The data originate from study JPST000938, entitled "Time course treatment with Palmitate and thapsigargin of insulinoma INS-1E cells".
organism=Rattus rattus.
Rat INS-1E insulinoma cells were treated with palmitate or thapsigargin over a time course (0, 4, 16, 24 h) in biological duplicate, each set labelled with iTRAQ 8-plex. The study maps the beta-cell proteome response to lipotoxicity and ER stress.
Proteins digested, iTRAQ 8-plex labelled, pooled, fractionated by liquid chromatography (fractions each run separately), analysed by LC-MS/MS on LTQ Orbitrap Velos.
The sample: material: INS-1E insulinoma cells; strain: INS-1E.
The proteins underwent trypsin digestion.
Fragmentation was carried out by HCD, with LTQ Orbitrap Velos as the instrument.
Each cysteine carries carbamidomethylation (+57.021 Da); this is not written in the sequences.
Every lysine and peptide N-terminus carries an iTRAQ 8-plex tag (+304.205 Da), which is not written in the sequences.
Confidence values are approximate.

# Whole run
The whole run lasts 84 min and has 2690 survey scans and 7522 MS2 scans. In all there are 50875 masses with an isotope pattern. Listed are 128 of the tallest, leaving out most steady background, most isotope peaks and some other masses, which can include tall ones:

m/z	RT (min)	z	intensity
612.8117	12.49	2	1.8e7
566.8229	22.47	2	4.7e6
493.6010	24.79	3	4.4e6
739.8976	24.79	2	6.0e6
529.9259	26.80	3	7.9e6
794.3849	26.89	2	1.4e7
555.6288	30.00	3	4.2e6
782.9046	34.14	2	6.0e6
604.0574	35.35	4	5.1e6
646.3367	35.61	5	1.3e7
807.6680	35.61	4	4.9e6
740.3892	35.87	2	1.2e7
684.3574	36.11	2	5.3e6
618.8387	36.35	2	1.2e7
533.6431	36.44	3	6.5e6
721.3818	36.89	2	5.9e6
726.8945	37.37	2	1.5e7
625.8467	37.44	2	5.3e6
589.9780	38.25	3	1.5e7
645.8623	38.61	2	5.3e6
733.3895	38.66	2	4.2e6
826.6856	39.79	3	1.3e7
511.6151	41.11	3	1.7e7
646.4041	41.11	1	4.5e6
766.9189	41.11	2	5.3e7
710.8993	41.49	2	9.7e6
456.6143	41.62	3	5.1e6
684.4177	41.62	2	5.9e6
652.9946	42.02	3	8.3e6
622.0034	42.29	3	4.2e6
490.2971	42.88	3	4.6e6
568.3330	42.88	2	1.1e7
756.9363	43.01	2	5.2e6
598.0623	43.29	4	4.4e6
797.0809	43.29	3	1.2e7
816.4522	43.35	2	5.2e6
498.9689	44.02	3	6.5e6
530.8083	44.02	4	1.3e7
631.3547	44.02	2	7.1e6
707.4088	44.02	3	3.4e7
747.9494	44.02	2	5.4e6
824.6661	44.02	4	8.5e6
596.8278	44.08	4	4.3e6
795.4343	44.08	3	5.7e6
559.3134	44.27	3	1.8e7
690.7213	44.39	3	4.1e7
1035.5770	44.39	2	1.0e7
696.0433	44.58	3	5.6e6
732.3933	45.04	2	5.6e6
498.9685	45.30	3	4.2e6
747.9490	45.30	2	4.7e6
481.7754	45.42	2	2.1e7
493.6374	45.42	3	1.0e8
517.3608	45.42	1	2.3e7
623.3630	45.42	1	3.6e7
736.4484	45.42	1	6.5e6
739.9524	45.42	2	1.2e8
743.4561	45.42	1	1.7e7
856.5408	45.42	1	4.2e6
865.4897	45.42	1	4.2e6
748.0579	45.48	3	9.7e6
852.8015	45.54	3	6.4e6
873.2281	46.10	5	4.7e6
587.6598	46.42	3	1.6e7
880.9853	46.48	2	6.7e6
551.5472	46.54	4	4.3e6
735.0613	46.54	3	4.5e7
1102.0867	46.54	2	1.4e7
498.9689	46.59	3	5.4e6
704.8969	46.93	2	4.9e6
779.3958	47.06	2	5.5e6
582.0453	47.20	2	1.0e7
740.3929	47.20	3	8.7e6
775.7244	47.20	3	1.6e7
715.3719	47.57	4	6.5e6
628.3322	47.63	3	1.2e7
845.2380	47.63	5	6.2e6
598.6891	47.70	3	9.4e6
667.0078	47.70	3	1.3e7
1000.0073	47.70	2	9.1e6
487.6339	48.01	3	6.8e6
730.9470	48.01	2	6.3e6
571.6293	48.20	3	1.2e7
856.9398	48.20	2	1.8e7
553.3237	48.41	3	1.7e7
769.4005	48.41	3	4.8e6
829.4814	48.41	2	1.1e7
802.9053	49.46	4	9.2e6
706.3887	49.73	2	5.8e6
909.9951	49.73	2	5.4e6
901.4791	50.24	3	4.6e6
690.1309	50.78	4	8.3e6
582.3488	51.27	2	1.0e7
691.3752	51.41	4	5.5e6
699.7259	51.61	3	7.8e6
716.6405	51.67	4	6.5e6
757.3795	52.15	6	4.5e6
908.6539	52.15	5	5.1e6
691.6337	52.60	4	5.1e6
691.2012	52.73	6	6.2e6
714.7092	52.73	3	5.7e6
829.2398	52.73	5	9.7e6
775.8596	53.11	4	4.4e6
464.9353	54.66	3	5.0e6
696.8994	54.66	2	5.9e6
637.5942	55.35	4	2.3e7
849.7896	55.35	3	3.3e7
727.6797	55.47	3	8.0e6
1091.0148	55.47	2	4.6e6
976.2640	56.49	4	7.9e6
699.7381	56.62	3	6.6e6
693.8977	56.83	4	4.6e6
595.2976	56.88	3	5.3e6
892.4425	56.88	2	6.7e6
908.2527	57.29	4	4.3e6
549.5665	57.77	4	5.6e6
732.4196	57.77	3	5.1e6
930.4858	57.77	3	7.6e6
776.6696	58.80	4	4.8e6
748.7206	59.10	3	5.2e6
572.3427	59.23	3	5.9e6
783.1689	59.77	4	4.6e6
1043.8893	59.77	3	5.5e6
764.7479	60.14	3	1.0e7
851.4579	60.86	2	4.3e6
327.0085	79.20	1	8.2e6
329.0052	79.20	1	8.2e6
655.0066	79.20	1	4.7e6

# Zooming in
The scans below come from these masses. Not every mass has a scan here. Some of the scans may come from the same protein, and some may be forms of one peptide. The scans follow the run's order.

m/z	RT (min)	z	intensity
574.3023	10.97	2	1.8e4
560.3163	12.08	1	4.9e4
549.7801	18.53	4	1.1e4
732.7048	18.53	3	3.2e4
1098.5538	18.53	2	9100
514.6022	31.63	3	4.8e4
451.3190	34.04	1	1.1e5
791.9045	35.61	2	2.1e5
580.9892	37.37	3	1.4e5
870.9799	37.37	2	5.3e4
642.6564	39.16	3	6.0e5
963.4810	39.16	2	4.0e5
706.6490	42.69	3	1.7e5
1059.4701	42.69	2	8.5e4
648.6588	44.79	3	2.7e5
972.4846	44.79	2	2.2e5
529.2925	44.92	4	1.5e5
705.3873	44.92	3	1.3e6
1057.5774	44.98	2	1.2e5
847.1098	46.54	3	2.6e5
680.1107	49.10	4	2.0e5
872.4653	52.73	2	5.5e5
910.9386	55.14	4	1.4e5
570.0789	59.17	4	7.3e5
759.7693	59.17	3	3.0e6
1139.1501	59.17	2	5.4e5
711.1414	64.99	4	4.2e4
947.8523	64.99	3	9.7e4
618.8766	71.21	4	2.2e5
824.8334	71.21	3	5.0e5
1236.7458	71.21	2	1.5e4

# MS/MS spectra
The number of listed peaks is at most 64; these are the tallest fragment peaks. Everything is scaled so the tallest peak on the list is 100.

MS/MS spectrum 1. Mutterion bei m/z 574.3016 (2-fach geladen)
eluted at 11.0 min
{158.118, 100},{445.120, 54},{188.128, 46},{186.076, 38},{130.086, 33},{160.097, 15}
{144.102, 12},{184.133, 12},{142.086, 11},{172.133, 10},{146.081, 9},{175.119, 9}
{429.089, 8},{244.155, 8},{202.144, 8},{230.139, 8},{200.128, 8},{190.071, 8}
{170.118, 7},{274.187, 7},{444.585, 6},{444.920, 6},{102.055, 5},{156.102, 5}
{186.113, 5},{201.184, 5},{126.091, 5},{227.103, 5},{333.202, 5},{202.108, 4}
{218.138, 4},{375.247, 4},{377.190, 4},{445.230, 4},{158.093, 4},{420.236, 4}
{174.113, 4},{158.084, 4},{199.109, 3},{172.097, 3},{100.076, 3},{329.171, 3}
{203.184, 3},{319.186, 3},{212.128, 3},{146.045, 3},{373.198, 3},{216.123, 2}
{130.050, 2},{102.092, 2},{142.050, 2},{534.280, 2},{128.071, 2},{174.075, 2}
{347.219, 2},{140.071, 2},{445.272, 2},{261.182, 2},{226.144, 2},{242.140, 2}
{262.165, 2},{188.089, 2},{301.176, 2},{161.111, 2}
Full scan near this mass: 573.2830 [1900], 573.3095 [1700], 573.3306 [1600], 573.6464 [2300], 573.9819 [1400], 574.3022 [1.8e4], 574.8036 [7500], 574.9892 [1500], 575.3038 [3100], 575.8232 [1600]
Rank 1: DNNPEVR
Assignment confidence: low, 60%
Next best: none of these, low, 40%
Source protein: Ran-binding protein 6 (Ranbp6, D4A634, Rattus norvegicus), if the peptide is right
Ions assigned:
{158.118, 100} none,{445.120, 54} none,{188.128, 46} none,{186.076, 38} none,{130.086, 33} none,{160.097, 15} none
{144.102, 12} none,{184.133, 12} none,{142.086, 11} none,{172.133, 10} none,{146.081, 9} none,{175.119, 9} y1+
{429.089, 8} none,{244.155, 8} none,{202.144, 8} none,{230.139, 8} none,{200.128, 8} none,{190.071, 8} none
{170.118, 7} none,{274.187, 7} y2+,{444.585, 6} none,{444.920, 6} none,{102.055, 5} imm. E,{156.102, 5} none
{186.113, 5} none,{201.184, 5} none,{126.091, 5} none,{227.103, 5} none,{333.202, 5} none,{202.108, 4} none
{218.138, 4} none,{375.247, 4} none,{377.190, 4} none,{445.230, 4} none,{158.093, 4} y1-NH3+,{420.236, 4} b1+
{174.113, 4} none,{158.084, 4} none,{199.109, 3} none,{172.097, 3} none,{100.076, 3} none,{329.171, 3} none
{203.184, 3} none,{319.186, 3} none,{212.128, 3} none,{146.045, 3} none,{373.198, 3} none,{216.123, 2} none
{130.050, 2} none,{102.092, 2} none,{142.050, 2} none,{534.280, 2} b2+,{128.071, 2} none,{174.075, 2} none
{347.219, 2} none,{140.071, 2} none,{445.272, 2} none,{261.182, 2} none,{226.144, 2} none,{242.140, 2} y4-NH3++
{262.165, 2} none,{188.089, 2} none,{301.176, 2} none,{161.111, 2} none

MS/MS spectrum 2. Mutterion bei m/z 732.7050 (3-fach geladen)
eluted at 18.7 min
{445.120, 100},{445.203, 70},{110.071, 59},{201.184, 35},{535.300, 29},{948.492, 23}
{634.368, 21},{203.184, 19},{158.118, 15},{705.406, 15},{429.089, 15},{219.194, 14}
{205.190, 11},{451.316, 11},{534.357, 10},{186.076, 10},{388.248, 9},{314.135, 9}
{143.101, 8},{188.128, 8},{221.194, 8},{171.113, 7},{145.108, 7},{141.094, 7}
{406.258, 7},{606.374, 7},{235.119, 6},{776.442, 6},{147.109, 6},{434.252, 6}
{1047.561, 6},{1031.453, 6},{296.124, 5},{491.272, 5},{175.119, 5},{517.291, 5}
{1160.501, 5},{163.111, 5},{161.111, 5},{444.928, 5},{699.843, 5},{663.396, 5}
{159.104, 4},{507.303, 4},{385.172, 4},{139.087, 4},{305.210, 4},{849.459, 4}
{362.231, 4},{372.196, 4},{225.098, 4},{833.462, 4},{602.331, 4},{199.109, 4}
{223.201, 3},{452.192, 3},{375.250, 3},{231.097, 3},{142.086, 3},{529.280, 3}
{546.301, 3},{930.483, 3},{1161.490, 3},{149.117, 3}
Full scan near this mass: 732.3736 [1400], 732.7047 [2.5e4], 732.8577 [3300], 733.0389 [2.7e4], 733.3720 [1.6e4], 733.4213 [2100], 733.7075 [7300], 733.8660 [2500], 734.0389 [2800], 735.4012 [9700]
Rank 1: TEVAAGDHPTDAEM[Oxidation]K
Assignment confidence: very high, 99%
Next best: none close
Source protein: Peptidyl-prolyl cis-trans isomerase FKBP4 (Fkbp4, Q9QVC8, Rattus norvegicus)
Ions assigned:
{445.120, 100} none,{445.203, 70} none,{110.071, 59} imm. H,{201.184, 35} none,{535.300, 29} b2+,{948.492, 23} b7+
{634.368, 21} b3+,{203.184, 19} none,{158.118, 15} none,{705.406, 15} b4+,{429.089, 15} none,{219.194, 14} none
{205.190, 11} none,{451.316, 11} y1+,{534.357, 10} y2-CH4SO+,{186.076, 10} none,{388.248, 9} none,{314.135, 9} internal PTD
{143.101, 8} none,{188.128, 8} none,{221.194, 8} none,{171.113, 7} none,{145.108, 7} none,{141.094, 7} none
{406.258, 7} b1+,{606.374, 7} a3+,{235.119, 6} none,{776.442, 6} b5+,{147.109, 6} none,{434.252, 6} none
{1047.561, 6} y7-CH4SO+,{1031.453, 6} none,{296.124, 5} internal PTD-H2O,{491.272, 5} none,{175.119, 5} none,{517.291, 5} b2-H2O+
{1160.501, 5} none,{163.111, 5} none,{161.111, 5} none,{444.928, 5} none,{699.843, 5} b11++,{663.396, 5} y3-CH4SO+
{159.104, 4} none,{507.303, 4} a2+,{385.172, 4} internal PTDA,{139.087, 4} none,{305.210, 4} intact tag,{849.459, 4} y5-CH4SO+
{362.231, 4} none,{372.196, 4} none,{225.098, 4} none,{833.462, 4} b6+,{602.331, 4} none,{199.109, 4} none
{223.201, 3} none,{452.192, 3} none,{375.250, 3} none,{231.097, 3} none,{142.086, 3} none,{529.280, 3} none
{546.301, 3} none,{930.483, 3} b7-H2O+,{1161.490, 3} none,{149.117, 3} none

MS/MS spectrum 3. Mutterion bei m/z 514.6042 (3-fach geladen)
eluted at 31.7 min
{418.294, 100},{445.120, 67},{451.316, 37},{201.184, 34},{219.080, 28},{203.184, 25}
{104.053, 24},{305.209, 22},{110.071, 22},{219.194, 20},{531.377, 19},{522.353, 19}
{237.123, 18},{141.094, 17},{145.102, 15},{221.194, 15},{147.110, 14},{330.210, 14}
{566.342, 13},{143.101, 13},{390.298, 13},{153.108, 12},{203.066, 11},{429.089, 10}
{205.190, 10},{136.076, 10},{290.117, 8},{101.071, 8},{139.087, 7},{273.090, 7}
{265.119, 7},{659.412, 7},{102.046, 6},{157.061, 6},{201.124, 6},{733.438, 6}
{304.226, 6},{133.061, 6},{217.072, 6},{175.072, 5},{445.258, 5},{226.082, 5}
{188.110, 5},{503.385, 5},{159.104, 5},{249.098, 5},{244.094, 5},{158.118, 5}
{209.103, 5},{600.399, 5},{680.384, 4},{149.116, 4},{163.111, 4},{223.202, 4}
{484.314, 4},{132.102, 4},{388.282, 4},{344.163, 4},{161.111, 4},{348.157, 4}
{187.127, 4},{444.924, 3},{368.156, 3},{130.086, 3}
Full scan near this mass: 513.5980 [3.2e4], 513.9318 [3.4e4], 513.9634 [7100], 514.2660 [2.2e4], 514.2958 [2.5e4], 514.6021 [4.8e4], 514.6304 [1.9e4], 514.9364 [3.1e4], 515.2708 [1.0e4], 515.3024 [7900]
Rank 1: no reliable match

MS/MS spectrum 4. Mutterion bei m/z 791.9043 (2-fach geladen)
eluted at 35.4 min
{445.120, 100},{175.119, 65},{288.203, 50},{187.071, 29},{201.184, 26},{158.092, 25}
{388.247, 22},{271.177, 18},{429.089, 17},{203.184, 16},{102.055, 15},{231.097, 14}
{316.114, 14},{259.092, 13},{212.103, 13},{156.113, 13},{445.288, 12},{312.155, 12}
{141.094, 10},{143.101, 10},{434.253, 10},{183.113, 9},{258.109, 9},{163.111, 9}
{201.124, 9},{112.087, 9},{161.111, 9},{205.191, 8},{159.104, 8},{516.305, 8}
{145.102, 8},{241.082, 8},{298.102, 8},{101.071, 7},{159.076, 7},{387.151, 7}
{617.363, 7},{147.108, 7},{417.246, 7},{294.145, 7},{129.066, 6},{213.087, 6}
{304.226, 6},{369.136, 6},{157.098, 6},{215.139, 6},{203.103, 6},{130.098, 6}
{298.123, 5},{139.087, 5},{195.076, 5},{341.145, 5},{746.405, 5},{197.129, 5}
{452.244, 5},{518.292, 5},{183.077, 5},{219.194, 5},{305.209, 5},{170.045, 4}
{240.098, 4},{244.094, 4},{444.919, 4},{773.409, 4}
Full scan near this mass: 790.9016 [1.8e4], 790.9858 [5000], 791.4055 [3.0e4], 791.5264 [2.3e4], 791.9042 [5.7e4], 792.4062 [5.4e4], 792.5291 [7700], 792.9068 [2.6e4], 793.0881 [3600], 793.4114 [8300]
Rank 1: M[Oxidation]QAGEEVTELR
Assignment confidence: very high, 99%
Next best: none close
Source protein: RNA binding motif protein 26 (Rbm26, D3ZRC3, Rattus norvegicus)
Ions assigned:
{445.120, 100} none,{175.119, 65} y1+,{288.203, 50} y2+,{187.071, 29} none,{201.184, 26} none,{158.092, 25} y1-NH3+
{388.247, 22} none,{271.177, 18} y2-NH3+,{429.089, 17} none,{203.184, 16} none,{102.055, 15} imm. E,{231.097, 14} none
{316.114, 14} internal GEE,{259.092, 13} none,{212.103, 13} none,{156.113, 13} none,{445.288, 12} none,{312.155, 12} none
{141.094, 10} none,{143.101, 10} none,{434.253, 10} none,{183.113, 9} none,{258.109, 9} internal AGE,{163.111, 9} none
{201.124, 9} none,{112.087, 9} imm. R-NH3,{161.111, 9} none,{205.191, 8} none,{159.104, 8} none,{516.305, 8} b2-CH4SO+
{145.102, 8} none,{241.082, 8} none,{298.102, 8} internal GEE-H2O,{101.071, 7} imm. Q,{159.076, 7} none,{387.151, 7} internal AGEE
{617.363, 7} y5+,{147.108, 7} none,{417.246, 7} y3+,{294.145, 7} none,{129.066, 6} none,{213.087, 6} none
{304.226, 6} none,{369.136, 6} none,{157.098, 6} none,{215.139, 6} none,{203.103, 6} none,{130.098, 6} none
{298.123, 5} none,{139.087, 5} none,{195.076, 5} none,{341.145, 5} none,{746.405, 5} y6+,{197.129, 5} none
{452.244, 5} b1+,{518.292, 5} y4+,{183.077, 5} none,{219.194, 5} none,{305.209, 5} intact tag,{170.045, 4} none
{240.098, 4} internal AGE-H2O,{244.094, 4} none,{444.919, 4} none,{773.409, 4} b5-CH4SO+

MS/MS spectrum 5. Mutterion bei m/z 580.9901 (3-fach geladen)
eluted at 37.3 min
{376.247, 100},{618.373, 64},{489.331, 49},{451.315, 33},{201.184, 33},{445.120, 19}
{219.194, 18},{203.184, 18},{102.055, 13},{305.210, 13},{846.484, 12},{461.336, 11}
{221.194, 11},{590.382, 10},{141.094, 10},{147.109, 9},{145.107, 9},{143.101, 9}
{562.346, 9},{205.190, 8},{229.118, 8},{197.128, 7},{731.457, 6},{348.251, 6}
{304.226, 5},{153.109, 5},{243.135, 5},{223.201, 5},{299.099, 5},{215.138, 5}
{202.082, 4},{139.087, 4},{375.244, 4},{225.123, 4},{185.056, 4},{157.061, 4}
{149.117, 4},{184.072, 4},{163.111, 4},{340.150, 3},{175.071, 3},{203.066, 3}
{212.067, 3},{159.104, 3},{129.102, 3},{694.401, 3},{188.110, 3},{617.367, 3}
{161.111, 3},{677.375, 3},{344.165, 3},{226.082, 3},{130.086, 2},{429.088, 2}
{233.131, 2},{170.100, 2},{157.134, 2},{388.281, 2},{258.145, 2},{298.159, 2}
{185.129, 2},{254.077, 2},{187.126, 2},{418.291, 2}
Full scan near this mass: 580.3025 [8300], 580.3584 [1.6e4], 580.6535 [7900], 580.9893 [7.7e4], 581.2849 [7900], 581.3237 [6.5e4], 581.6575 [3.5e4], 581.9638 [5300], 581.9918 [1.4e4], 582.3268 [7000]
Rank 1: ALELDSNNEK
Assignment confidence: very high, 99%
Next best: none close
Source protein: Peptidyl-prolyl cis-trans isomerase FKBP4 (Fkbp4, Q9QVC8, Rattus norvegicus)
Ions assigned:
{376.247, 100} b1+,{618.373, 64} b3+,{489.331, 49} b2+,{451.315, 33} y1+,{201.184, 33} none,{445.120, 19} none
{219.194, 18} none,{203.184, 18} none,{102.055, 13} imm. E,{305.210, 13} intact tag,{846.484, 12} b5+,{461.336, 11} a2+
{221.194, 11} none,{590.382, 10} a3+,{141.094, 10} none,{147.109, 9} none,{145.107, 9} none,{143.101, 9} none
{562.346, 9} y2-H2O+,{205.190, 8} none,{229.118, 8} internal LD,{197.128, 7} none,{731.457, 6} b4+,{348.251, 6} a1+
{304.226, 5} none,{153.109, 5} none,{243.135, 5} internal LE,{223.201, 5} none,{299.099, 5} none,{215.138, 5} internal LE-CO
{202.082, 4} internal SN,{139.087, 4} none,{375.244, 4} none,{225.123, 4} internal LE-H2O,{185.056, 4} internal DS-H2O,{157.061, 4} none
{149.117, 4} none,{184.072, 4} internal SN-H2O,{163.111, 4} none,{340.150, 3} none,{175.071, 3} internal DS-CO,{203.066, 3} internal DS
{212.067, 3} none,{159.104, 3} none,{129.102, 3} none,{694.401, 3} y3+,{188.110, 3} none,{617.367, 3} none
{161.111, 3} none,{677.375, 3} y3-NH3+,{344.165, 3} none,{226.082, 3} none,{130.086, 2} none,{429.088, 2} none
{233.131, 2} none,{170.100, 2} none,{157.134, 2} none,{388.281, 2} none,{258.145, 2} none,{298.159, 2} none
{185.129, 2} none,{254.077, 2} none,{187.126, 2} none,{418.291, 2} none

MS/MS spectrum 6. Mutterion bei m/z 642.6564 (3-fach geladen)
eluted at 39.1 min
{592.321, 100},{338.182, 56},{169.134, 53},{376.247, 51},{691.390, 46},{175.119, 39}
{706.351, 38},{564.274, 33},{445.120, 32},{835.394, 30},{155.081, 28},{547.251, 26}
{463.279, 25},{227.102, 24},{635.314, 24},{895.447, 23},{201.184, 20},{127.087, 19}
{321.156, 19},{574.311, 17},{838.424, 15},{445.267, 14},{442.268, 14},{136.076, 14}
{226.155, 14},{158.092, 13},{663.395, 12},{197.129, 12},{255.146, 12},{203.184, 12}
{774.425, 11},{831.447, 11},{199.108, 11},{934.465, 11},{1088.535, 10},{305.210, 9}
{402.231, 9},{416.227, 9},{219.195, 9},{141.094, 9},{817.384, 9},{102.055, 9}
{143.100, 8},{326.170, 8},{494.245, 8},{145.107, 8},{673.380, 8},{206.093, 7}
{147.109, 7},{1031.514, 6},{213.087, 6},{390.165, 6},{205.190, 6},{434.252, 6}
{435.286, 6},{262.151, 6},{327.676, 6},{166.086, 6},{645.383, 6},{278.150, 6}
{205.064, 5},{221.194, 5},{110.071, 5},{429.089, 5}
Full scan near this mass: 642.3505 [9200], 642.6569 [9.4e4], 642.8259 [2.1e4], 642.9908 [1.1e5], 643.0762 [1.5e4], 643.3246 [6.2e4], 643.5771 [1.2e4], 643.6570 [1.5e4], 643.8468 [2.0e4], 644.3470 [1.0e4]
Rank 1: ASEVM[Oxidation]GPVEAAPEYR
Assignment confidence: very high, 99%
Next best: none close
Source protein: U4/U6 small nuclear ribonucleoprotein Prp31 (Prpf31, A6KS26, Rattus norvegicus)
Ions assigned:
{592.321, 100} b3+,{338.182, 56} y2+,{169.134, 53} internal PV-CO,{376.247, 51} b1+,{691.390, 46} b4+,{175.119, 39} y1+
{706.351, 38} y6+,{564.274, 33} y4+,{445.120, 32} none,{835.394, 30} y7+,{155.081, 28} internal GP,{547.251, 26} y4-NH3+
{463.279, 25} b2+,{227.102, 24} internal PE,{635.314, 24} y5+,{895.447, 23} b6+,{201.184, 20} none,{127.087, 19} internal GP-CO
{321.156, 19} y2-NH3+,{574.311, 17} b3-H2O+,{838.424, 15} b5+,{445.267, 14} b2-H2O+,{442.268, 14} none,{136.076, 14} imm. Y
{226.155, 14} none,{158.092, 13} y1-NH3+,{663.395, 12} a4+,{197.129, 12} internal PV,{255.146, 12} none,{203.184, 12} none
{774.425, 11} b5-CH4SO+,{831.447, 11} b6-CH4SO+,{199.108, 11} internal PE-CO,{934.465, 11} y8+,{1088.535, 10} y10+,{305.210, 9} intact tag
{402.231, 9} none,{416.227, 9} none,{219.195, 9} none,{141.094, 9} none,{817.384, 9} y7-H2O+,{102.055, 9} imm. E
{143.100, 8} none,{326.170, 8} internal PVE,{494.245, 8} none,{145.107, 8} none,{673.380, 8} b4-H2O+,{206.093, 7} none
{147.109, 7} none,{1031.514, 6} y9+,{213.087, 6} none,{390.165, 6} internal PEY,{205.190, 6} none,{434.252, 6} none
{435.286, 6} a2+,{262.151, 6} none,{327.676, 6} none,{166.086, 6} none,{645.383, 6} none,{278.150, 6} none
{205.064, 5} internal M[Oxidation]G,{221.194, 5} none,{110.071, 5} none,{429.089, 5} none

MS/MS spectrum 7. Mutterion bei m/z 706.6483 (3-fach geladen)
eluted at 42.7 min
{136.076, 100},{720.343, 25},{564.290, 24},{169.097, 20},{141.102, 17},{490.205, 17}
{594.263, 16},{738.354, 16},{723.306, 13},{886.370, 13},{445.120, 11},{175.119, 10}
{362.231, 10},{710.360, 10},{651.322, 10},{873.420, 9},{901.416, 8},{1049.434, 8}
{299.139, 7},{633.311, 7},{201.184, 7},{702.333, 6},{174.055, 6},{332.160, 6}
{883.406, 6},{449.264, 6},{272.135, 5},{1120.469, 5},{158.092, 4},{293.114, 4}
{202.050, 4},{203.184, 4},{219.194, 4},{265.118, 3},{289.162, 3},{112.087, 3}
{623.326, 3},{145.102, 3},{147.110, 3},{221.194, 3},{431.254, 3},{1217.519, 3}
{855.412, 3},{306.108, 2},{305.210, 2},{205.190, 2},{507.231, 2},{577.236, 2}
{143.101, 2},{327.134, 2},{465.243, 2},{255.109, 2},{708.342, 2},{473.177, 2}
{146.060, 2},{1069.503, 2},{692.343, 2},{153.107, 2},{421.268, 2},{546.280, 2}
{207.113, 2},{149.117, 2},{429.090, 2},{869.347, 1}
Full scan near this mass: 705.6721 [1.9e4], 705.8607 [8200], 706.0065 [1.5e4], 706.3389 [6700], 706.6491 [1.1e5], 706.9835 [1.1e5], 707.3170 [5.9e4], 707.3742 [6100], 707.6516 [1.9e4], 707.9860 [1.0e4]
Rank 1: GSDSSYPAYYESW[Dioxidation]NR
Assignment confidence: high, 90%
Next best: none close
Source protein: [histone H3]-lysine(4) N-methyltransferase (Setd1a, A0A0G2K6T6, Rattus norvegicus)
Ions assigned:
{136.076, 100} imm. Y,{720.343, 25} b5-H2O+,{564.290, 24} b3+,{169.097, 20} internal PA,{141.102, 17} internal PA-CO,{490.205, 17} y3-NH3+
{594.263, 16} y4+,{738.354, 16} b5+,{723.306, 13} y5+,{886.370, 13} y6+,{445.120, 11} none,{175.119, 10} y1+
{362.231, 10} b1+,{710.360, 10} a5+,{651.322, 10} b4+,{873.420, 9} a6+,{901.416, 8} b6+,{1049.434, 8} y7+
{299.139, 7} internal YY-CO,{633.311, 7} b4-H2O+,{201.184, 7} none,{702.333, 6} none,{174.055, 6} none,{332.160, 6} internal YPA
{883.406, 6} b6-H2O+,{449.264, 6} b2+,{272.135, 5} y2-NH3+,{1120.469, 5} y8+,{158.092, 4} y1-NH3+,{293.114, 4} internal YE
{202.050, 4} none,{203.184, 4} none,{219.194, 4} none,{265.118, 3} internal YE-CO,{289.162, 3} y2+,{112.087, 3} imm. R-NH3
{623.326, 3} a4+,{145.102, 3} none,{147.110, 3} none,{221.194, 3} none,{431.254, 3} b2-H2O+,{1217.519, 3} y9+
{855.412, 3} none,{306.108, 2} internal SW[Dioxidation],{305.210, 2} intact tag,{205.190, 2} none,{507.231, 2} y3+,{577.236, 2} y4-NH3+
{143.101, 2} none,{327.134, 2} internal YY,{465.243, 2} none,{255.109, 2} none,{708.342, 2} none,{473.177, 2} none
{146.060, 2} none,{1069.503, 2} b8+,{692.343, 2} none,{153.107, 2} none,{421.268, 2} a2+,{546.280, 2} b3-H2O+
{207.113, 2} none,{149.117, 2} none,{429.090, 2} none,{869.347, 1} y6-NH3+

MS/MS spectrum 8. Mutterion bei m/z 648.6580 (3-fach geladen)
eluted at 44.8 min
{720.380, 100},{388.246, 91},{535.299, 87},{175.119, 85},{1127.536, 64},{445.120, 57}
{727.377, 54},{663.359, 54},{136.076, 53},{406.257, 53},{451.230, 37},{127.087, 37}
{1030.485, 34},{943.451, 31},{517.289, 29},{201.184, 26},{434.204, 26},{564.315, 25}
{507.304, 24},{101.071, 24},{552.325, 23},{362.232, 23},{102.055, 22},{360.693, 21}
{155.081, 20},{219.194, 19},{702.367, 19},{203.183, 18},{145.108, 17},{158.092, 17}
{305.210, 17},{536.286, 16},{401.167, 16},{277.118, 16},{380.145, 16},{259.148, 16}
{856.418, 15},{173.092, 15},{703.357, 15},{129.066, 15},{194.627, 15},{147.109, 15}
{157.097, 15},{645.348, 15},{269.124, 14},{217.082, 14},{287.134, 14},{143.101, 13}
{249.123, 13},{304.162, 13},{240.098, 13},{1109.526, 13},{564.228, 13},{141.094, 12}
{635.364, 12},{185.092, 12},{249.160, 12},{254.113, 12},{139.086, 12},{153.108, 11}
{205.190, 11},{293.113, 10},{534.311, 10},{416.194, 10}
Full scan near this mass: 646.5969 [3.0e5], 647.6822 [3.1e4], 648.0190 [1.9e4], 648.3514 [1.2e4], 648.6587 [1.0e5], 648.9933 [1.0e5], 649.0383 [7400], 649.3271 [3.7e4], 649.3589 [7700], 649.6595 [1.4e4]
Rank 1: TEQGPPSSEYIFER
Assignment confidence: very high, 99%
Next best: none close
Source protein: Ornithine aminotransferase, mitochondrial (Oat, P04182, Rattus norvegicus)
Ions assigned:
{720.380, 100} b4+,{388.246, 91} none,{535.299, 87} b2+,{175.119, 85} y1+,{1127.536, 64} y9+,{445.120, 57} none
{727.377, 54} y5+,{663.359, 54} b3+,{136.076, 53} imm. Y,{406.257, 53} b1+,{451.230, 37} y3+,{127.087, 37} internal GP-CO
{1030.485, 34} y8+,{943.451, 31} y7+,{517.289, 29} b2-H2O+,{201.184, 26} none,{434.204, 26} y3-NH3+,{564.315, 25} y4+
{507.304, 24} a2+,{101.071, 24} imm. Q,{552.325, 23} none,{362.232, 23} none,{102.055, 22} imm. E,{360.693, 21} none
{155.081, 20} internal GP,{219.194, 19} none,{702.367, 19} b4-H2O+,{203.183, 18} none,{145.108, 17} none,{158.092, 17} y1-NH3+
{305.210, 17} intact tag,{536.286, 16} none,{401.167, 16} internal PSSE,{277.118, 16} internal FE,{380.145, 16} internal SEY,{259.148, 16} none
{856.418, 15} y6+,{173.092, 15} none,{703.357, 15} b4-NH3+,{129.066, 15} none,{194.627, 15} none,{147.109, 15} none
{157.097, 15} internal PS-CO,{645.348, 15} b3-H2O+,{269.124, 14} none,{217.082, 14} internal SE,{287.134, 14} y2-NH3+,{143.101, 13} none
{249.123, 13} internal FE-CO,{304.162, 13} y2+,{240.098, 13} none,{1109.526, 13} y9-H2O+,{564.228, 13} internal PSSEY,{141.094, 12} none
{635.364, 12} a3+,{185.092, 12} internal PS,{249.160, 12} none,{254.113, 12} none,{139.086, 12} none,{153.108, 11} none
{205.190, 11} none,{293.113, 10} internal EY,{534.311, 10} none,{416.194, 10} none

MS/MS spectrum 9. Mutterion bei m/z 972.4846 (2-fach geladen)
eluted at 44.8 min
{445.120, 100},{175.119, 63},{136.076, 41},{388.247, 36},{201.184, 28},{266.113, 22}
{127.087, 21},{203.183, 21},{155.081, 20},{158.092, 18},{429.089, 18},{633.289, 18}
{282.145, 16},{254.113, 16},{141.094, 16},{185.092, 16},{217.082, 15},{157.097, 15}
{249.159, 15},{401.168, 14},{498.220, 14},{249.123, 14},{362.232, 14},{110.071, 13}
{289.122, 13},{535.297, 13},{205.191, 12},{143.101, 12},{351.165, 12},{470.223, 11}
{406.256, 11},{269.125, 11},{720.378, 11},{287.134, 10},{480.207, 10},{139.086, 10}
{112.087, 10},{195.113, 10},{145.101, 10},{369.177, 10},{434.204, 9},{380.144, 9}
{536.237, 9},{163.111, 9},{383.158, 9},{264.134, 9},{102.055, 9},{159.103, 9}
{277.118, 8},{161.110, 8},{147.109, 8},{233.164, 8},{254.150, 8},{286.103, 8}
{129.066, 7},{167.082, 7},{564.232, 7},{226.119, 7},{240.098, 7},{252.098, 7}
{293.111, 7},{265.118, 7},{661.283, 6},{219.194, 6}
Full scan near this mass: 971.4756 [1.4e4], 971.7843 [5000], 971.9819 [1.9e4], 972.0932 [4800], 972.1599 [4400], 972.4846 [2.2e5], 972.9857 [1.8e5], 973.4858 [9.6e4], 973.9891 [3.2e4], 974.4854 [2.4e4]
The same neutral mass as scan 8, at another charge and at about the same time. Recurring here: scan 8's b1+, b2+, b4+ and y1+.
Rank 1: TEQGPPSSEYIFER
Assignment confidence: high, 90%
Next best: none close
Source protein: Ornithine aminotransferase, mitochondrial (Oat, P04182, Rattus norvegicus)
Ions assigned:
{445.120, 100} none,{175.119, 63} y1+,{136.076, 41} imm. Y,{388.247, 36} none,{201.184, 28} none,{266.113, 22} none
{127.087, 21} none,{203.183, 21} none,{155.081, 20} none,{158.092, 18} y1-NH3+,{429.089, 18} none,{633.289, 18} none
{282.145, 16} none,{254.113, 16} none,{141.094, 16} none,{185.092, 16} none,{217.082, 15} none,{157.097, 15} none
{249.159, 15} none,{401.168, 14} none,{498.220, 14} none,{249.123, 14} none,{362.232, 14} none,{110.071, 13} none
{289.122, 13} none,{535.297, 13} b2+,{205.191, 12} none,{143.101, 12} none,{351.165, 12} none,{470.223, 11} none
{406.256, 11} b1+,{269.125, 11} none,{720.378, 11} b4+,{287.134, 10} y2-NH3+,{480.207, 10} none,{139.086, 10} none
{112.087, 10} imm. R-NH3,{195.113, 10} none,{145.101, 10} none,{369.177, 10} none,{434.204, 9} y3-NH3+,{380.144, 9} none
{536.237, 9} none,{163.111, 9} none,{383.158, 9} none,{264.134, 9} none,{102.055, 9} imm. E,{159.103, 9} none
{277.118, 8} none,{161.110, 8} none,{147.109, 8} none,{233.164, 8} none,{254.150, 8} none,{286.103, 8} none
{129.066, 7} none,{167.082, 7} none,{564.232, 7} none,{226.119, 7} none,{240.098, 7} none,{252.098, 7} none
{293.111, 7} none,{265.118, 7} none,{661.283, 6} none,{219.194, 6} none

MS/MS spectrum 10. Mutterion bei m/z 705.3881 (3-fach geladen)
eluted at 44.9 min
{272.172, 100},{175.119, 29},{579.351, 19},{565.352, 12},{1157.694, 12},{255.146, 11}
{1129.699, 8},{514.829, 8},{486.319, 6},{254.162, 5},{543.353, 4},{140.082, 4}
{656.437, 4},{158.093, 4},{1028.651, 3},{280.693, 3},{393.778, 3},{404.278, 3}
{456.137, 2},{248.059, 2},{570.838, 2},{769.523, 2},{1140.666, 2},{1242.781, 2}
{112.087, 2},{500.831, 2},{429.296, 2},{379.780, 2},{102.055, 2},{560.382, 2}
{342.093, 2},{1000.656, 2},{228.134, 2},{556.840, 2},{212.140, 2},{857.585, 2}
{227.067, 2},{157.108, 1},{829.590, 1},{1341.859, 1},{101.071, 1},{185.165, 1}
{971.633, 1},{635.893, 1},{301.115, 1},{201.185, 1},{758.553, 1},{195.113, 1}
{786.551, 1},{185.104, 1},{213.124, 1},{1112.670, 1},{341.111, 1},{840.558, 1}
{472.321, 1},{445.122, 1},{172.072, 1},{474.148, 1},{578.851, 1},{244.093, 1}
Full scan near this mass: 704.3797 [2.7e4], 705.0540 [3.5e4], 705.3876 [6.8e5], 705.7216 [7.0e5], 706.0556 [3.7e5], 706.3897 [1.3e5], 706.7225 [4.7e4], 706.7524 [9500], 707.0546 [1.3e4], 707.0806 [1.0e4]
Rank 1: VRILANGEIVQDDDPR
Assignment confidence: very high, 99%
Next best: none close
Source protein: Similar to RIKEN cDNA 2010107G23 (Predicted), isoform CRA_a (Fam241b, F7EPJ6, Rattus norvegicus)
Ions assigned:
{272.172, 100} y2+,{175.119, 29} y1+,{579.351, 19} b8++,{565.352, 12} none,{1157.694, 12} b8+,{255.146, 11} y2-NH3+
{1129.699, 8} a8+,{514.829, 8} b7++,{486.319, 6} b6++,{254.162, 5} y2-H2O+,{543.353, 4} b2-NH3+,{140.082, 4} none
{656.437, 4} b3-NH3+,{158.093, 4} y1-NH3+,{1028.651, 3} b7+,{280.693, 3} b2++,{393.778, 3} b4++,{404.278, 3} b1+
{456.137, 2} none,{248.059, 2} none,{570.838, 2} b8-NH3++,{769.523, 2} b4-NH3+,{1140.666, 2} b8-NH3+,{1242.781, 2} none
{112.087, 2} imm. R-NH3,{500.831, 2} none,{429.296, 2} b5++,{379.780, 2} none,{102.055, 2} imm. E,{560.382, 2} b2+
{342.093, 2} none,{1000.656, 2} a7+,{228.134, 2} internal VQ,{556.840, 2} none,{212.140, 2} none,{857.585, 2} b5+
{227.067, 2} none,{157.108, 1} y1-H2O+,{829.590, 1} a5+,{1341.859, 1} none,{101.071, 1} imm. Q,{185.165, 1} none
{971.633, 1} b6+,{635.893, 1} b9++,{301.115, 1} internal NGE,{201.185, 1} none,{758.553, 1} a4+,{195.113, 1} none
{786.551, 1} b4+,{185.104, 1} none,{213.124, 1} none,{1112.670, 1} none,{341.111, 1} none,{840.558, 1} b5-NH3+
{472.321, 1} none,{445.122, 1} none,{172.072, 1} internal NG,{474.148, 1} internal QDDD,{578.851, 1} none,{244.093, 1} internal QD

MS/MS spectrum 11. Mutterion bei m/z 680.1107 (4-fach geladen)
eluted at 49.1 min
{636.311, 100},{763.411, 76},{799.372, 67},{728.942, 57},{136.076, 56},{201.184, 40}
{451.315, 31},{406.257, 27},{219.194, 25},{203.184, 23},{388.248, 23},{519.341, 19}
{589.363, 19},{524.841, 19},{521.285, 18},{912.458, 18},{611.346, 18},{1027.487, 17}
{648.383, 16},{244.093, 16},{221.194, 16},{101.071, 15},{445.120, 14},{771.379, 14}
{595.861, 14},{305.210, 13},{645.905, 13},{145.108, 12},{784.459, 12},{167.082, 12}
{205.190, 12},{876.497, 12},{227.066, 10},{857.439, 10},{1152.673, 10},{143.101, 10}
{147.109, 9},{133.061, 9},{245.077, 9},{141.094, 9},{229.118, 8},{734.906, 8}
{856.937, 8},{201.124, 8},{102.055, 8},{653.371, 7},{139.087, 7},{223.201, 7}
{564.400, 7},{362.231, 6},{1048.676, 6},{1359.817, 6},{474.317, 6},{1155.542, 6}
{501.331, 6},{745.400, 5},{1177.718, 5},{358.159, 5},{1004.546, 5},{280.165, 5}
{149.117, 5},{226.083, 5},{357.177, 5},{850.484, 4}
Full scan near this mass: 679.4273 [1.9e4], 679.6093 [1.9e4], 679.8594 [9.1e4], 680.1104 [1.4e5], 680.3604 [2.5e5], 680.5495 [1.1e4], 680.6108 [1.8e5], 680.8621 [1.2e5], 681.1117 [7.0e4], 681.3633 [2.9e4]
Rank 1: TLEDLQDEYDFKCK selected as M+1
Assignment confidence: very high, 99%
Next best: none close
Source protein: Signal transducer and activator of transcription 1 (Stat1, A0A0G2JX93, Rattus norvegicus)
Ions assigned:
{636.311, 100} none,{763.411, 76} b4+,{799.372, 67} none,{728.942, 57} none,{136.076, 56} imm. Y,{201.184, 40} none
{451.315, 31} y1+,{406.257, 27} b1+,{219.194, 25} none,{203.184, 23} none,{388.248, 23} none,{519.341, 19} b2+
{589.363, 19} none,{524.841, 19} none,{521.285, 18} none,{912.458, 18} y9-NH3++,{611.346, 18} y2+,{1027.487, 17} none
{648.383, 16} b3+,{244.093, 16} none,{221.194, 16} none,{101.071, 15} imm. Q,{445.120, 14} none,{771.379, 14} none
{595.861, 14} y4++,{305.210, 13} intact tag,{645.905, 13} none,{145.108, 12} none,{784.459, 12} none,{167.082, 12} none
{205.190, 12} none,{876.497, 12} b5+,{227.066, 10} none,{857.439, 10} y8++ isotope,{1152.673, 10} none,{143.101, 10} none
{147.109, 9} none,{133.061, 9} none,{245.077, 9} none,{141.094, 9} none,{229.118, 8} none,{734.906, 8} y6++
{856.937, 8} y8++,{201.124, 8} none,{102.055, 8} imm. E,{653.371, 7} y5++,{139.087, 7} none,{223.201, 7} none
{564.400, 7} none,{362.231, 6} none,{1048.676, 6} none,{1359.817, 6} none,{474.317, 6} none,{1155.542, 6} none
{501.331, 6} b2-H2O+,{745.400, 5} b4-H2O+,{1177.718, 5} none,{358.159, 5} internal LED,{1004.546, 5} b6+,{280.165, 5} none
{149.117, 5} none,{226.083, 5} none,{357.177, 5} internal DLQ,{850.484, 4} none

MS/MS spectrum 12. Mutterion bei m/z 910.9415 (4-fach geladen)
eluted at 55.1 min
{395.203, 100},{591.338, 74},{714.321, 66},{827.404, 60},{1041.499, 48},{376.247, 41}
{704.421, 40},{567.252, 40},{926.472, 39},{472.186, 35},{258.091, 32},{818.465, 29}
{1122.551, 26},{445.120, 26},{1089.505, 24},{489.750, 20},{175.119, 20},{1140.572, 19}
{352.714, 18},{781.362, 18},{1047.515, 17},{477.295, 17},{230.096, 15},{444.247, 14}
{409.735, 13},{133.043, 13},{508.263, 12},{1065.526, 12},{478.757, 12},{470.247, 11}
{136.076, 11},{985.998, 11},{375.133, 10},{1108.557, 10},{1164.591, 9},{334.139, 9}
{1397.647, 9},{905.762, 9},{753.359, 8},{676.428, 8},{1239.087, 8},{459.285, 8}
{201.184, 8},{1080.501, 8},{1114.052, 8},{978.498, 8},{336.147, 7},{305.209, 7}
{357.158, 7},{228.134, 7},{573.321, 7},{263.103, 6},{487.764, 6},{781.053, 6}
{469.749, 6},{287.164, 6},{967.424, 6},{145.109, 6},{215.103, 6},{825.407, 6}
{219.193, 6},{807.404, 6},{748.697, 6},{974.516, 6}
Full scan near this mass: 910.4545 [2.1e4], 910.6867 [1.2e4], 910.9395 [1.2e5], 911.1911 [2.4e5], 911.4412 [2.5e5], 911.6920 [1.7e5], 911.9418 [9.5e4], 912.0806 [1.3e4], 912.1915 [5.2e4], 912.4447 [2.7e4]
Rank 1: ATNLNCSVIADVRHDGSEPCVDVLFGDGYR
Assignment confidence: very high, 99%
Next best: none close
Source protein: Large ribosomal subunit protein mL53 (Mrpl53, B2RYW4, Rattus norvegicus)
Ions assigned:
{395.203, 100} y3+,{591.338, 74} b3+,{714.321, 66} y6+,{827.404, 60} y7+,{1041.499, 48} y9+,{376.247, 41} b1+
{704.421, 40} b4+,{567.252, 40} y5+,{926.472, 39} y8+,{472.186, 35} internal PCVD,{258.091, 32} internal PC,{818.465, 29} b5+
{1122.551, 26} b18++,{445.120, 26} none,{1089.505, 24} y19++,{489.750, 20} none,{175.119, 20} y1+,{1140.572, 19} y10+
{352.714, 18} none,{781.362, 18} none,{1047.515, 17} b7-H2O+,{477.295, 17} b2+,{230.096, 15} internal PC-CO,{444.247, 14} none
{409.735, 13} none,{133.043, 13} imm. C(cam),{508.263, 12} internal DVRH,{1065.526, 12} b7+,{478.757, 12} none,{470.247, 11} none
{136.076, 11} imm. Y,{985.998, 11} b15++,{375.133, 10} internal CVD,{1108.557, 10} none,{1164.591, 9} b8+,{334.139, 9} none
{1397.647, 9} y12+,{905.762, 9} b22+++,{753.359, 8} none,{676.428, 8} a4+,{1239.087, 8} y22++,{459.285, 8} b2-H2O+
{201.184, 8} none,{1080.501, 8} y19-H2O++,{1114.052, 8} none,{978.498, 8} b6+,{336.147, 7} none,{305.209, 7} intact tag
{357.158, 7} internal PCV,{228.134, 7} internal NL,{573.321, 7} b3-H2O+,{263.103, 6} none,{487.764, 6} none,{781.053, 6} b19+++
{469.749, 6} none,{287.164, 6} none,{967.424, 6} none,{145.109, 6} none,{215.103, 6} internal DV,{825.407, 6} none
{219.193, 6} none,{807.404, 6} none,{748.697, 6} b18+++,{974.516, 6} none

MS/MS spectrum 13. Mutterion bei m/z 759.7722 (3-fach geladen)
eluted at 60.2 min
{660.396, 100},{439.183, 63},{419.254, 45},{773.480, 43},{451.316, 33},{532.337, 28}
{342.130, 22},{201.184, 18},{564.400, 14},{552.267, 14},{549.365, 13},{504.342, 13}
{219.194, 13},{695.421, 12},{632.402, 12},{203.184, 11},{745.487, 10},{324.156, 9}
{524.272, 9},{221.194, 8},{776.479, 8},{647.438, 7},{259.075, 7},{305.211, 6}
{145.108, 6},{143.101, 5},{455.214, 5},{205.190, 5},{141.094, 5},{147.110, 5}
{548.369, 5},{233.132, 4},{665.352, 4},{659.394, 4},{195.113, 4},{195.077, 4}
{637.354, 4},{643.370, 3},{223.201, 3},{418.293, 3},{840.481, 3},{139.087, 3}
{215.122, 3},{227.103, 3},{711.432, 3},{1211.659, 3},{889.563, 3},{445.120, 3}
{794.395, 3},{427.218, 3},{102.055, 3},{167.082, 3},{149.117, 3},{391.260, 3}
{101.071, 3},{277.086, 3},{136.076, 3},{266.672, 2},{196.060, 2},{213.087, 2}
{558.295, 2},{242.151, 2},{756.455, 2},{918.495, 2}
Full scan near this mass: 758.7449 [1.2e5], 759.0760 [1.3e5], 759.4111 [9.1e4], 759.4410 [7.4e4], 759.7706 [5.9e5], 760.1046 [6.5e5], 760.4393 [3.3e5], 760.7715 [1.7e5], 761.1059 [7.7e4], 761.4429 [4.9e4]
Rank 1: NLQIPPEDLIEM[Oxidation]LK
Assignment confidence: very high, 99%
Next best: none close
Source protein: Secretogranin-2 (Scg2, P10362, Rattus norvegicus)
Ions assigned:
{660.396, 100} b3+,{439.183, 63} internal PPED,{419.254, 45} b1+,{773.480, 43} b4+,{451.316, 33} y1+,{532.337, 28} b2+
{342.130, 22} internal PED,{201.184, 18} none,{564.400, 14} y2+,{552.267, 14} internal PPEDL,{549.365, 13} none,{504.342, 13} a2+
{219.194, 13} none,{695.421, 12} none,{632.402, 12} a3+,{203.184, 11} none,{745.487, 10} a4+,{324.156, 9} internal PPE
{524.272, 9} none,{221.194, 8} none,{776.479, 8} y4-CH4SO+,{647.438, 7} y3-CH4SO+,{259.075, 7} internal EM[Oxidation]-H2O,{305.211, 6} intact tag
{145.108, 6} none,{143.101, 5} none,{455.214, 5} internal PEDL,{205.190, 5} none,{141.094, 5} none,{147.110, 5} none
{548.369, 5} none,{233.132, 4} none,{665.352, 4} internal PPEDLI,{659.394, 4} none,{195.113, 4} internal PP,{195.077, 4} none
{637.354, 4} none,{643.370, 3} b3-NH3+,{223.201, 3} none,{418.293, 3} none,{840.481, 3} y4+,{139.087, 3} none
{215.122, 3} none,{227.103, 3} internal PE,{711.432, 3} y3+,{1211.659, 3} b8+,{889.563, 3} y5-CH4SO+,{445.120, 3} none
{794.395, 3} none,{427.218, 3} none,{102.055, 3} imm. E,{167.082, 3} none,{149.117, 3} none,{391.260, 3} a1+
{101.071, 3} imm. Q,{277.086, 3} internal EM[Oxidation],{136.076, 3} none,{266.672, 2} none,{196.060, 2} none,{213.087, 2} none
{558.295, 2} none,{242.151, 2} internal LQ,{756.455, 2} b4-NH3+,{918.495, 2} none

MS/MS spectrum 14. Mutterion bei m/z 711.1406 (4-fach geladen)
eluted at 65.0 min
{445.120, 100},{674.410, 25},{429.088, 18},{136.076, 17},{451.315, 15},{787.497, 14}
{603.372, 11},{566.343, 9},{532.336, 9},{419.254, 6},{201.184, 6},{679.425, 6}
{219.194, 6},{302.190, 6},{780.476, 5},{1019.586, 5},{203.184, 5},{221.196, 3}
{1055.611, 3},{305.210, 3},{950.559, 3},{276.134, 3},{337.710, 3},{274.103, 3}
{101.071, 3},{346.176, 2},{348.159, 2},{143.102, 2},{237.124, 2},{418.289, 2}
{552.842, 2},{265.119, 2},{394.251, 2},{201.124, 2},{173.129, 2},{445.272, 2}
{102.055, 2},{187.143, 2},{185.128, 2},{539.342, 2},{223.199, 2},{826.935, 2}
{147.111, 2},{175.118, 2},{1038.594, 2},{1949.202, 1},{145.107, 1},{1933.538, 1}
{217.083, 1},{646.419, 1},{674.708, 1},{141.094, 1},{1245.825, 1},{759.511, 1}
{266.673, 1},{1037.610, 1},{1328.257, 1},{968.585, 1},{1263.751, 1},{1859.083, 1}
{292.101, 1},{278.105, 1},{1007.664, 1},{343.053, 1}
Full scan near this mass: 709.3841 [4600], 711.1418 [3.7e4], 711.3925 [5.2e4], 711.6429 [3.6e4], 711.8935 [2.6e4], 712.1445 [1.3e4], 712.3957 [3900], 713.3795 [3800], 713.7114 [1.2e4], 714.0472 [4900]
Rank 1: NLAALYSIGDTYTVFQTLDK
Assignment confidence: very high, 99%
Next best: none close
Source protein: HEAT repeat containing 5B (Heatr5b, A0ABK0LGW6, Rattus norvegicus)
Ions assigned:
{445.120, 100} none,{674.410, 25} b4+,{429.088, 18} none,{136.076, 17} imm. Y,{451.315, 15} y1+,{787.497, 14} b5+
{603.372, 11} b3+,{566.343, 9} y2+,{532.336, 9} b2+,{419.254, 6} b1+,{201.184, 6} none,{679.425, 6} y3+
{219.194, 6} none,{302.190, 6} none,{780.476, 5} y4+,{1019.586, 5} b7-H2O+,{203.184, 5} none,{221.196, 3} none
{1055.611, 3} y6+,{305.210, 3} intact tag,{950.559, 3} b6+,{276.134, 3} none,{337.710, 3} none,{274.103, 3} internal GDT
{101.071, 3} imm. Q,{346.176, 2} none,{348.159, 2} none,{143.102, 2} none,{237.124, 2} none,{418.289, 2} none
{552.842, 2} none,{265.119, 2} none,{394.251, 2} none,{201.124, 2} none,{173.129, 2} none,{445.272, 2} none
{102.055, 2} none,{187.143, 2} none,{185.128, 2} none,{539.342, 2} none,{223.199, 2} none,{826.935, 2} none
{147.111, 2} none,{175.118, 2} none,{1038.594, 2} none,{1949.202, 1} none,{145.107, 1} none,{1933.538, 1} none
{217.083, 1} none,{646.419, 1} a4+,{674.708, 1} none,{141.094, 1} none,{1245.825, 1} none,{759.511, 1} a5+
{266.673, 1} none,{1037.610, 1} none,{1328.257, 1} none,{968.585, 1} none,{1263.751, 1} none,{1859.083, 1} none
{292.101, 1} none,{278.105, 1} none,{1007.664, 1} none,{343.053, 1} none

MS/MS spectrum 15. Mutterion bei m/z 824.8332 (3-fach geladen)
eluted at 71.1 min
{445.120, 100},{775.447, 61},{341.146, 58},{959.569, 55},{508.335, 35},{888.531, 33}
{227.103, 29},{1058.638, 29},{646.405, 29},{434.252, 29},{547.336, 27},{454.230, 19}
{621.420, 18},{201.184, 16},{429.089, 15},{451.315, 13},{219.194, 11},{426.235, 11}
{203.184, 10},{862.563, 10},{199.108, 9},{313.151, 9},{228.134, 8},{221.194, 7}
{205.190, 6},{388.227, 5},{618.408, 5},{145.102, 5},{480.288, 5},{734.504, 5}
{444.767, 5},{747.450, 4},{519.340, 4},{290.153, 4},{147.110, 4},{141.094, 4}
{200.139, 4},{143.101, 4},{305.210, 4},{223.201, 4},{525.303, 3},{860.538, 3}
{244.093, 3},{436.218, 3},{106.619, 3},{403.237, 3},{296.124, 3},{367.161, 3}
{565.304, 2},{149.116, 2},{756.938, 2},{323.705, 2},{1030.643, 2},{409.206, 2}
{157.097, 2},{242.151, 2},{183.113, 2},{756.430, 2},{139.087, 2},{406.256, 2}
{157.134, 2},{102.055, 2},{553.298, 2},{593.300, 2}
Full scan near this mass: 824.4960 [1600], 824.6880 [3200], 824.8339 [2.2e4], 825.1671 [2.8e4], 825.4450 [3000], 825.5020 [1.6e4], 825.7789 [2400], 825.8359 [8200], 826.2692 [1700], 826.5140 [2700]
Rank 1: ELVEIAVPENLVGAILGK
Assignment confidence: very high, 99%
Next best: none close
Source protein: NOVA alternative splicing regulator 2 (Nova2, F1M4H5, Rattus norvegicus)
Ions assigned:
{445.120, 100} none,{775.447, 61} b4+,{341.146, 58} internal PEN,{959.569, 55} b6+,{508.335, 35} y2+,{888.531, 33} b5+
{227.103, 29} internal PE,{1058.638, 29} b7+,{646.405, 29} b3+,{434.252, 29} b1+,{547.336, 27} b2+,{454.230, 19} internal PENL
{621.420, 18} y3+,{201.184, 16} none,{429.089, 15} none,{451.315, 13} y1+,{219.194, 11} none,{426.235, 11} none
{203.184, 10} none,{862.563, 10} y6+,{199.108, 9} internal PE-CO,{313.151, 9} none,{228.134, 8} internal NL,{221.194, 7} none
{205.190, 6} none,{388.227, 5} none,{618.408, 5} a3+,{145.102, 5} none,{480.288, 5} none,{734.504, 5} y4+
{444.767, 5} none,{747.450, 4} a4+,{519.340, 4} a2+,{290.153, 4} none,{147.110, 4} none,{141.094, 4} none
{200.139, 4} internal NL-CO,{143.101, 4} none,{305.210, 4} intact tag,{223.201, 4} none,{525.303, 3} none,{860.538, 3} a5+
{244.093, 3} internal EN,{436.218, 3} none,{106.619, 3} none,{403.237, 3} none,{296.124, 3} none,{367.161, 3} none
{565.304, 2} none,{149.116, 2} none,{756.938, 2} none,{323.705, 2} none,{1030.643, 2} a7+,{409.206, 2} none
{157.097, 2} internal VG,{242.151, 2} internal GAI,{183.113, 2} none,{756.430, 2} none,{139.087, 2} none,{406.256, 2} a1+
{157.134, 2} none,{102.055, 2} imm. E,{553.298, 2} internal PENLV,{593.300, 2} none

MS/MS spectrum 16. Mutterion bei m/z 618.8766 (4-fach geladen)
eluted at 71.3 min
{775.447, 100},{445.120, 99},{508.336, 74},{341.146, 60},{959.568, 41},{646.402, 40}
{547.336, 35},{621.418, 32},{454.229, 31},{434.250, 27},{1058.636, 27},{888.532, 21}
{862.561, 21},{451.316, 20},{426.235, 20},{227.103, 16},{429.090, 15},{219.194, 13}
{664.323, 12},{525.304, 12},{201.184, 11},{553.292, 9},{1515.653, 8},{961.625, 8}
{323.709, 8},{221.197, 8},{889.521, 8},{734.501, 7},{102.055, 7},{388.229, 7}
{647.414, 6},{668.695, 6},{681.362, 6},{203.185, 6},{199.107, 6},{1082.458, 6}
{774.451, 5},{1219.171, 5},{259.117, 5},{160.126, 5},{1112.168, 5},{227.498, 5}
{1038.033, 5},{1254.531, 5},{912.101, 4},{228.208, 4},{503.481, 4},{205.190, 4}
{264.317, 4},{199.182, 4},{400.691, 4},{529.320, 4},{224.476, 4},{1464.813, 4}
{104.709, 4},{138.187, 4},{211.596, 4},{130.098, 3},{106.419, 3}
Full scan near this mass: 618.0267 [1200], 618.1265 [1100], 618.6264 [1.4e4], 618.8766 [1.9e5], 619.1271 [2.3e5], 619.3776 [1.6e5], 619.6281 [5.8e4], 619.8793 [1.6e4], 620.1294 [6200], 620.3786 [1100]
The same neutral mass as scan 15, in a different charge state and at about the same time. Shared peaks include scan 15's b5+, b6+, b7+, y1+, y2+, y3+, y4+ and y6+.
Rank 1: ELVEIAVPENLVGAILGK
Assignment confidence: very high, 99%
Next best: none close
Source protein: NOVA alternative splicing regulator 2 (Nova2, F1M4H5, Rattus norvegicus)
Ions assigned:
{775.447, 100} b4+,{445.120, 99} none,{508.336, 74} y2+,{341.146, 60} internal PEN,{959.568, 41} b6+,{646.402, 40} b3+
{547.336, 35} b2+,{621.418, 32} y3+,{454.229, 31} internal PENL,{434.250, 27} b1+,{1058.636, 27} b7+,{888.532, 21} b5+
{862.561, 21} y6+,{451.316, 20} y1+,{426.235, 20} none,{227.103, 16} internal PE,{429.090, 15} none,{219.194, 13} none
{664.323, 12} none,{525.304, 12} none,{201.184, 11} none,{553.292, 9} internal PENLV,{1515.653, 8} none,{961.625, 8} y7+
{323.709, 8} none,{221.197, 8} none,{889.521, 8} b5+ isotope,{734.501, 7} y4+,{102.055, 7} imm. E,{388.229, 7} none
{647.414, 6} b3+ isotope,{668.695, 6} none,{681.362, 6} none,{203.185, 6} none,{199.107, 6} internal PE-CO,{1082.458, 6} none
{774.451, 5} none,{1219.171, 5} none,{259.117, 5} none,{160.126, 5} none,{1112.168, 5} none,{227.498, 5} none
{1038.033, 5} none,{1254.531, 5} none,{912.101, 4} none,{228.208, 4} none,{503.481, 4} none,{205.190, 4} none
{264.317, 4} none,{199.182, 4} none,{400.691, 4} none,{529.320, 4} b2-H2O+,{224.476, 4} none,{1464.813, 4} none
{104.709, 4} none,{138.187, 4} none,{211.596, 4} none,{130.098, 3} none,{106.419, 3} none

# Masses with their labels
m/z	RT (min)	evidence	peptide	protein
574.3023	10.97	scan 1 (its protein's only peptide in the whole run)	DNNPEVR (uncertain)	Ranbp6, if the peptide is right (rests on one peptide)
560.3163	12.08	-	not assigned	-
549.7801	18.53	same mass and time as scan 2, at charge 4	TEVAAGDHPTDAEM[Oxidation]K	Fkbp4
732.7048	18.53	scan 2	TEVAAGDHPTDAEM[Oxidation]K	Fkbp4
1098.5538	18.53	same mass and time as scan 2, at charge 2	TEVAAGDHPTDAEM[Oxidation]K	Fkbp4
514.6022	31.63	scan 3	not assigned	-
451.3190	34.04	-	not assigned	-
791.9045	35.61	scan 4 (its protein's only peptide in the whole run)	M[Oxidation]QAGEEVTELR	Rbm26 (rests on one peptide)
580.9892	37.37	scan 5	ALELDSNNEK	Fkbp4
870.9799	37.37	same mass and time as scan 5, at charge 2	ALELDSNNEK	Fkbp4
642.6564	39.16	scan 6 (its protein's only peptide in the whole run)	ASEVM[Oxidation]GPVEAAPEYR	Prpf31 (rests on one peptide)
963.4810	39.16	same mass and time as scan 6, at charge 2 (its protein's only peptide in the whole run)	ASEVM[Oxidation]GPVEAAPEYR	Prpf31 (rests on one peptide)
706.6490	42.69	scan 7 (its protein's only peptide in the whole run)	GSDSSYPAYYESW[Dioxidation]NR	Setd1a (rests on one peptide)
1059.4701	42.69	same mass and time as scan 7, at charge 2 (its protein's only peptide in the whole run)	GSDSSYPAYYESW[Dioxidation]NR	Setd1a (rests on one peptide)
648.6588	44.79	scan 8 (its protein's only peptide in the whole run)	TEQGPPSSEYIFER	Oat (rests on one peptide)
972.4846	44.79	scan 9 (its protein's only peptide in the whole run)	TEQGPPSSEYIFER	Oat (rests on one peptide)
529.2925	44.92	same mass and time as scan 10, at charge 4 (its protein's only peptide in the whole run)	VRILANGEIVQDDDPR	Fam241b (rests on one peptide)
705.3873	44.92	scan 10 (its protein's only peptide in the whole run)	VRILANGEIVQDDDPR	Fam241b (rests on one peptide)
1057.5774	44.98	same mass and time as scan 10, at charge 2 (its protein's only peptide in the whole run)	VRILANGEIVQDDDPR	Fam241b (rests on one peptide)
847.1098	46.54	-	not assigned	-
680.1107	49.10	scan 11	TLEDLQDEYDFKCK selected as M+1	Stat1
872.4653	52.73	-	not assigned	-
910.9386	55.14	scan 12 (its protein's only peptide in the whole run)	ATNLNCSVIADVRHDGSEPCVDVLFGDGYR	Mrpl53 (rests on one peptide)
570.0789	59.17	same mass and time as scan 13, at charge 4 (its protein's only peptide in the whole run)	NLQIPPEDLIEM[Oxidation]LK	Scg2 (rests on one peptide)
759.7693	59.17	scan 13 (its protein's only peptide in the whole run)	NLQIPPEDLIEM[Oxidation]LK	Scg2 (rests on one peptide)
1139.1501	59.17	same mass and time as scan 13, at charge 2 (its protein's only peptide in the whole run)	NLQIPPEDLIEM[Oxidation]LK	Scg2 (rests on one peptide)
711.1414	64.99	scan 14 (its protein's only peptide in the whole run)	NLAALYSIGDTYTVFQTLDK	Heatr5b (rests on one peptide)
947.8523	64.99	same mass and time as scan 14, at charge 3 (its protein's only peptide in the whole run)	NLAALYSIGDTYTVFQTLDK	Heatr5b (rests on one peptide)
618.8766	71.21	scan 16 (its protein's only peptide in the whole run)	ELVEIAVPENLVGAILGK	Nova2 (rests on one peptide)
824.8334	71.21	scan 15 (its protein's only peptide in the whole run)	ELVEIAVPENLVGAILGK	Nova2 (rests on one peptide)
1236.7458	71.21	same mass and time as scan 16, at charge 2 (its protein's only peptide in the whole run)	ELVEIAVPENLVGAILGK	Nova2 (rests on one peptide)

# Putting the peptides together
- Scans 2 and 5: 2 peptides of Peptidyl-prolyl cis-trans isomerase FKBP4 (Fkbp4, Q9QVC8, Rattus norvegicus). These scans cover residues 345-354 and 427-441 of its 458 residues.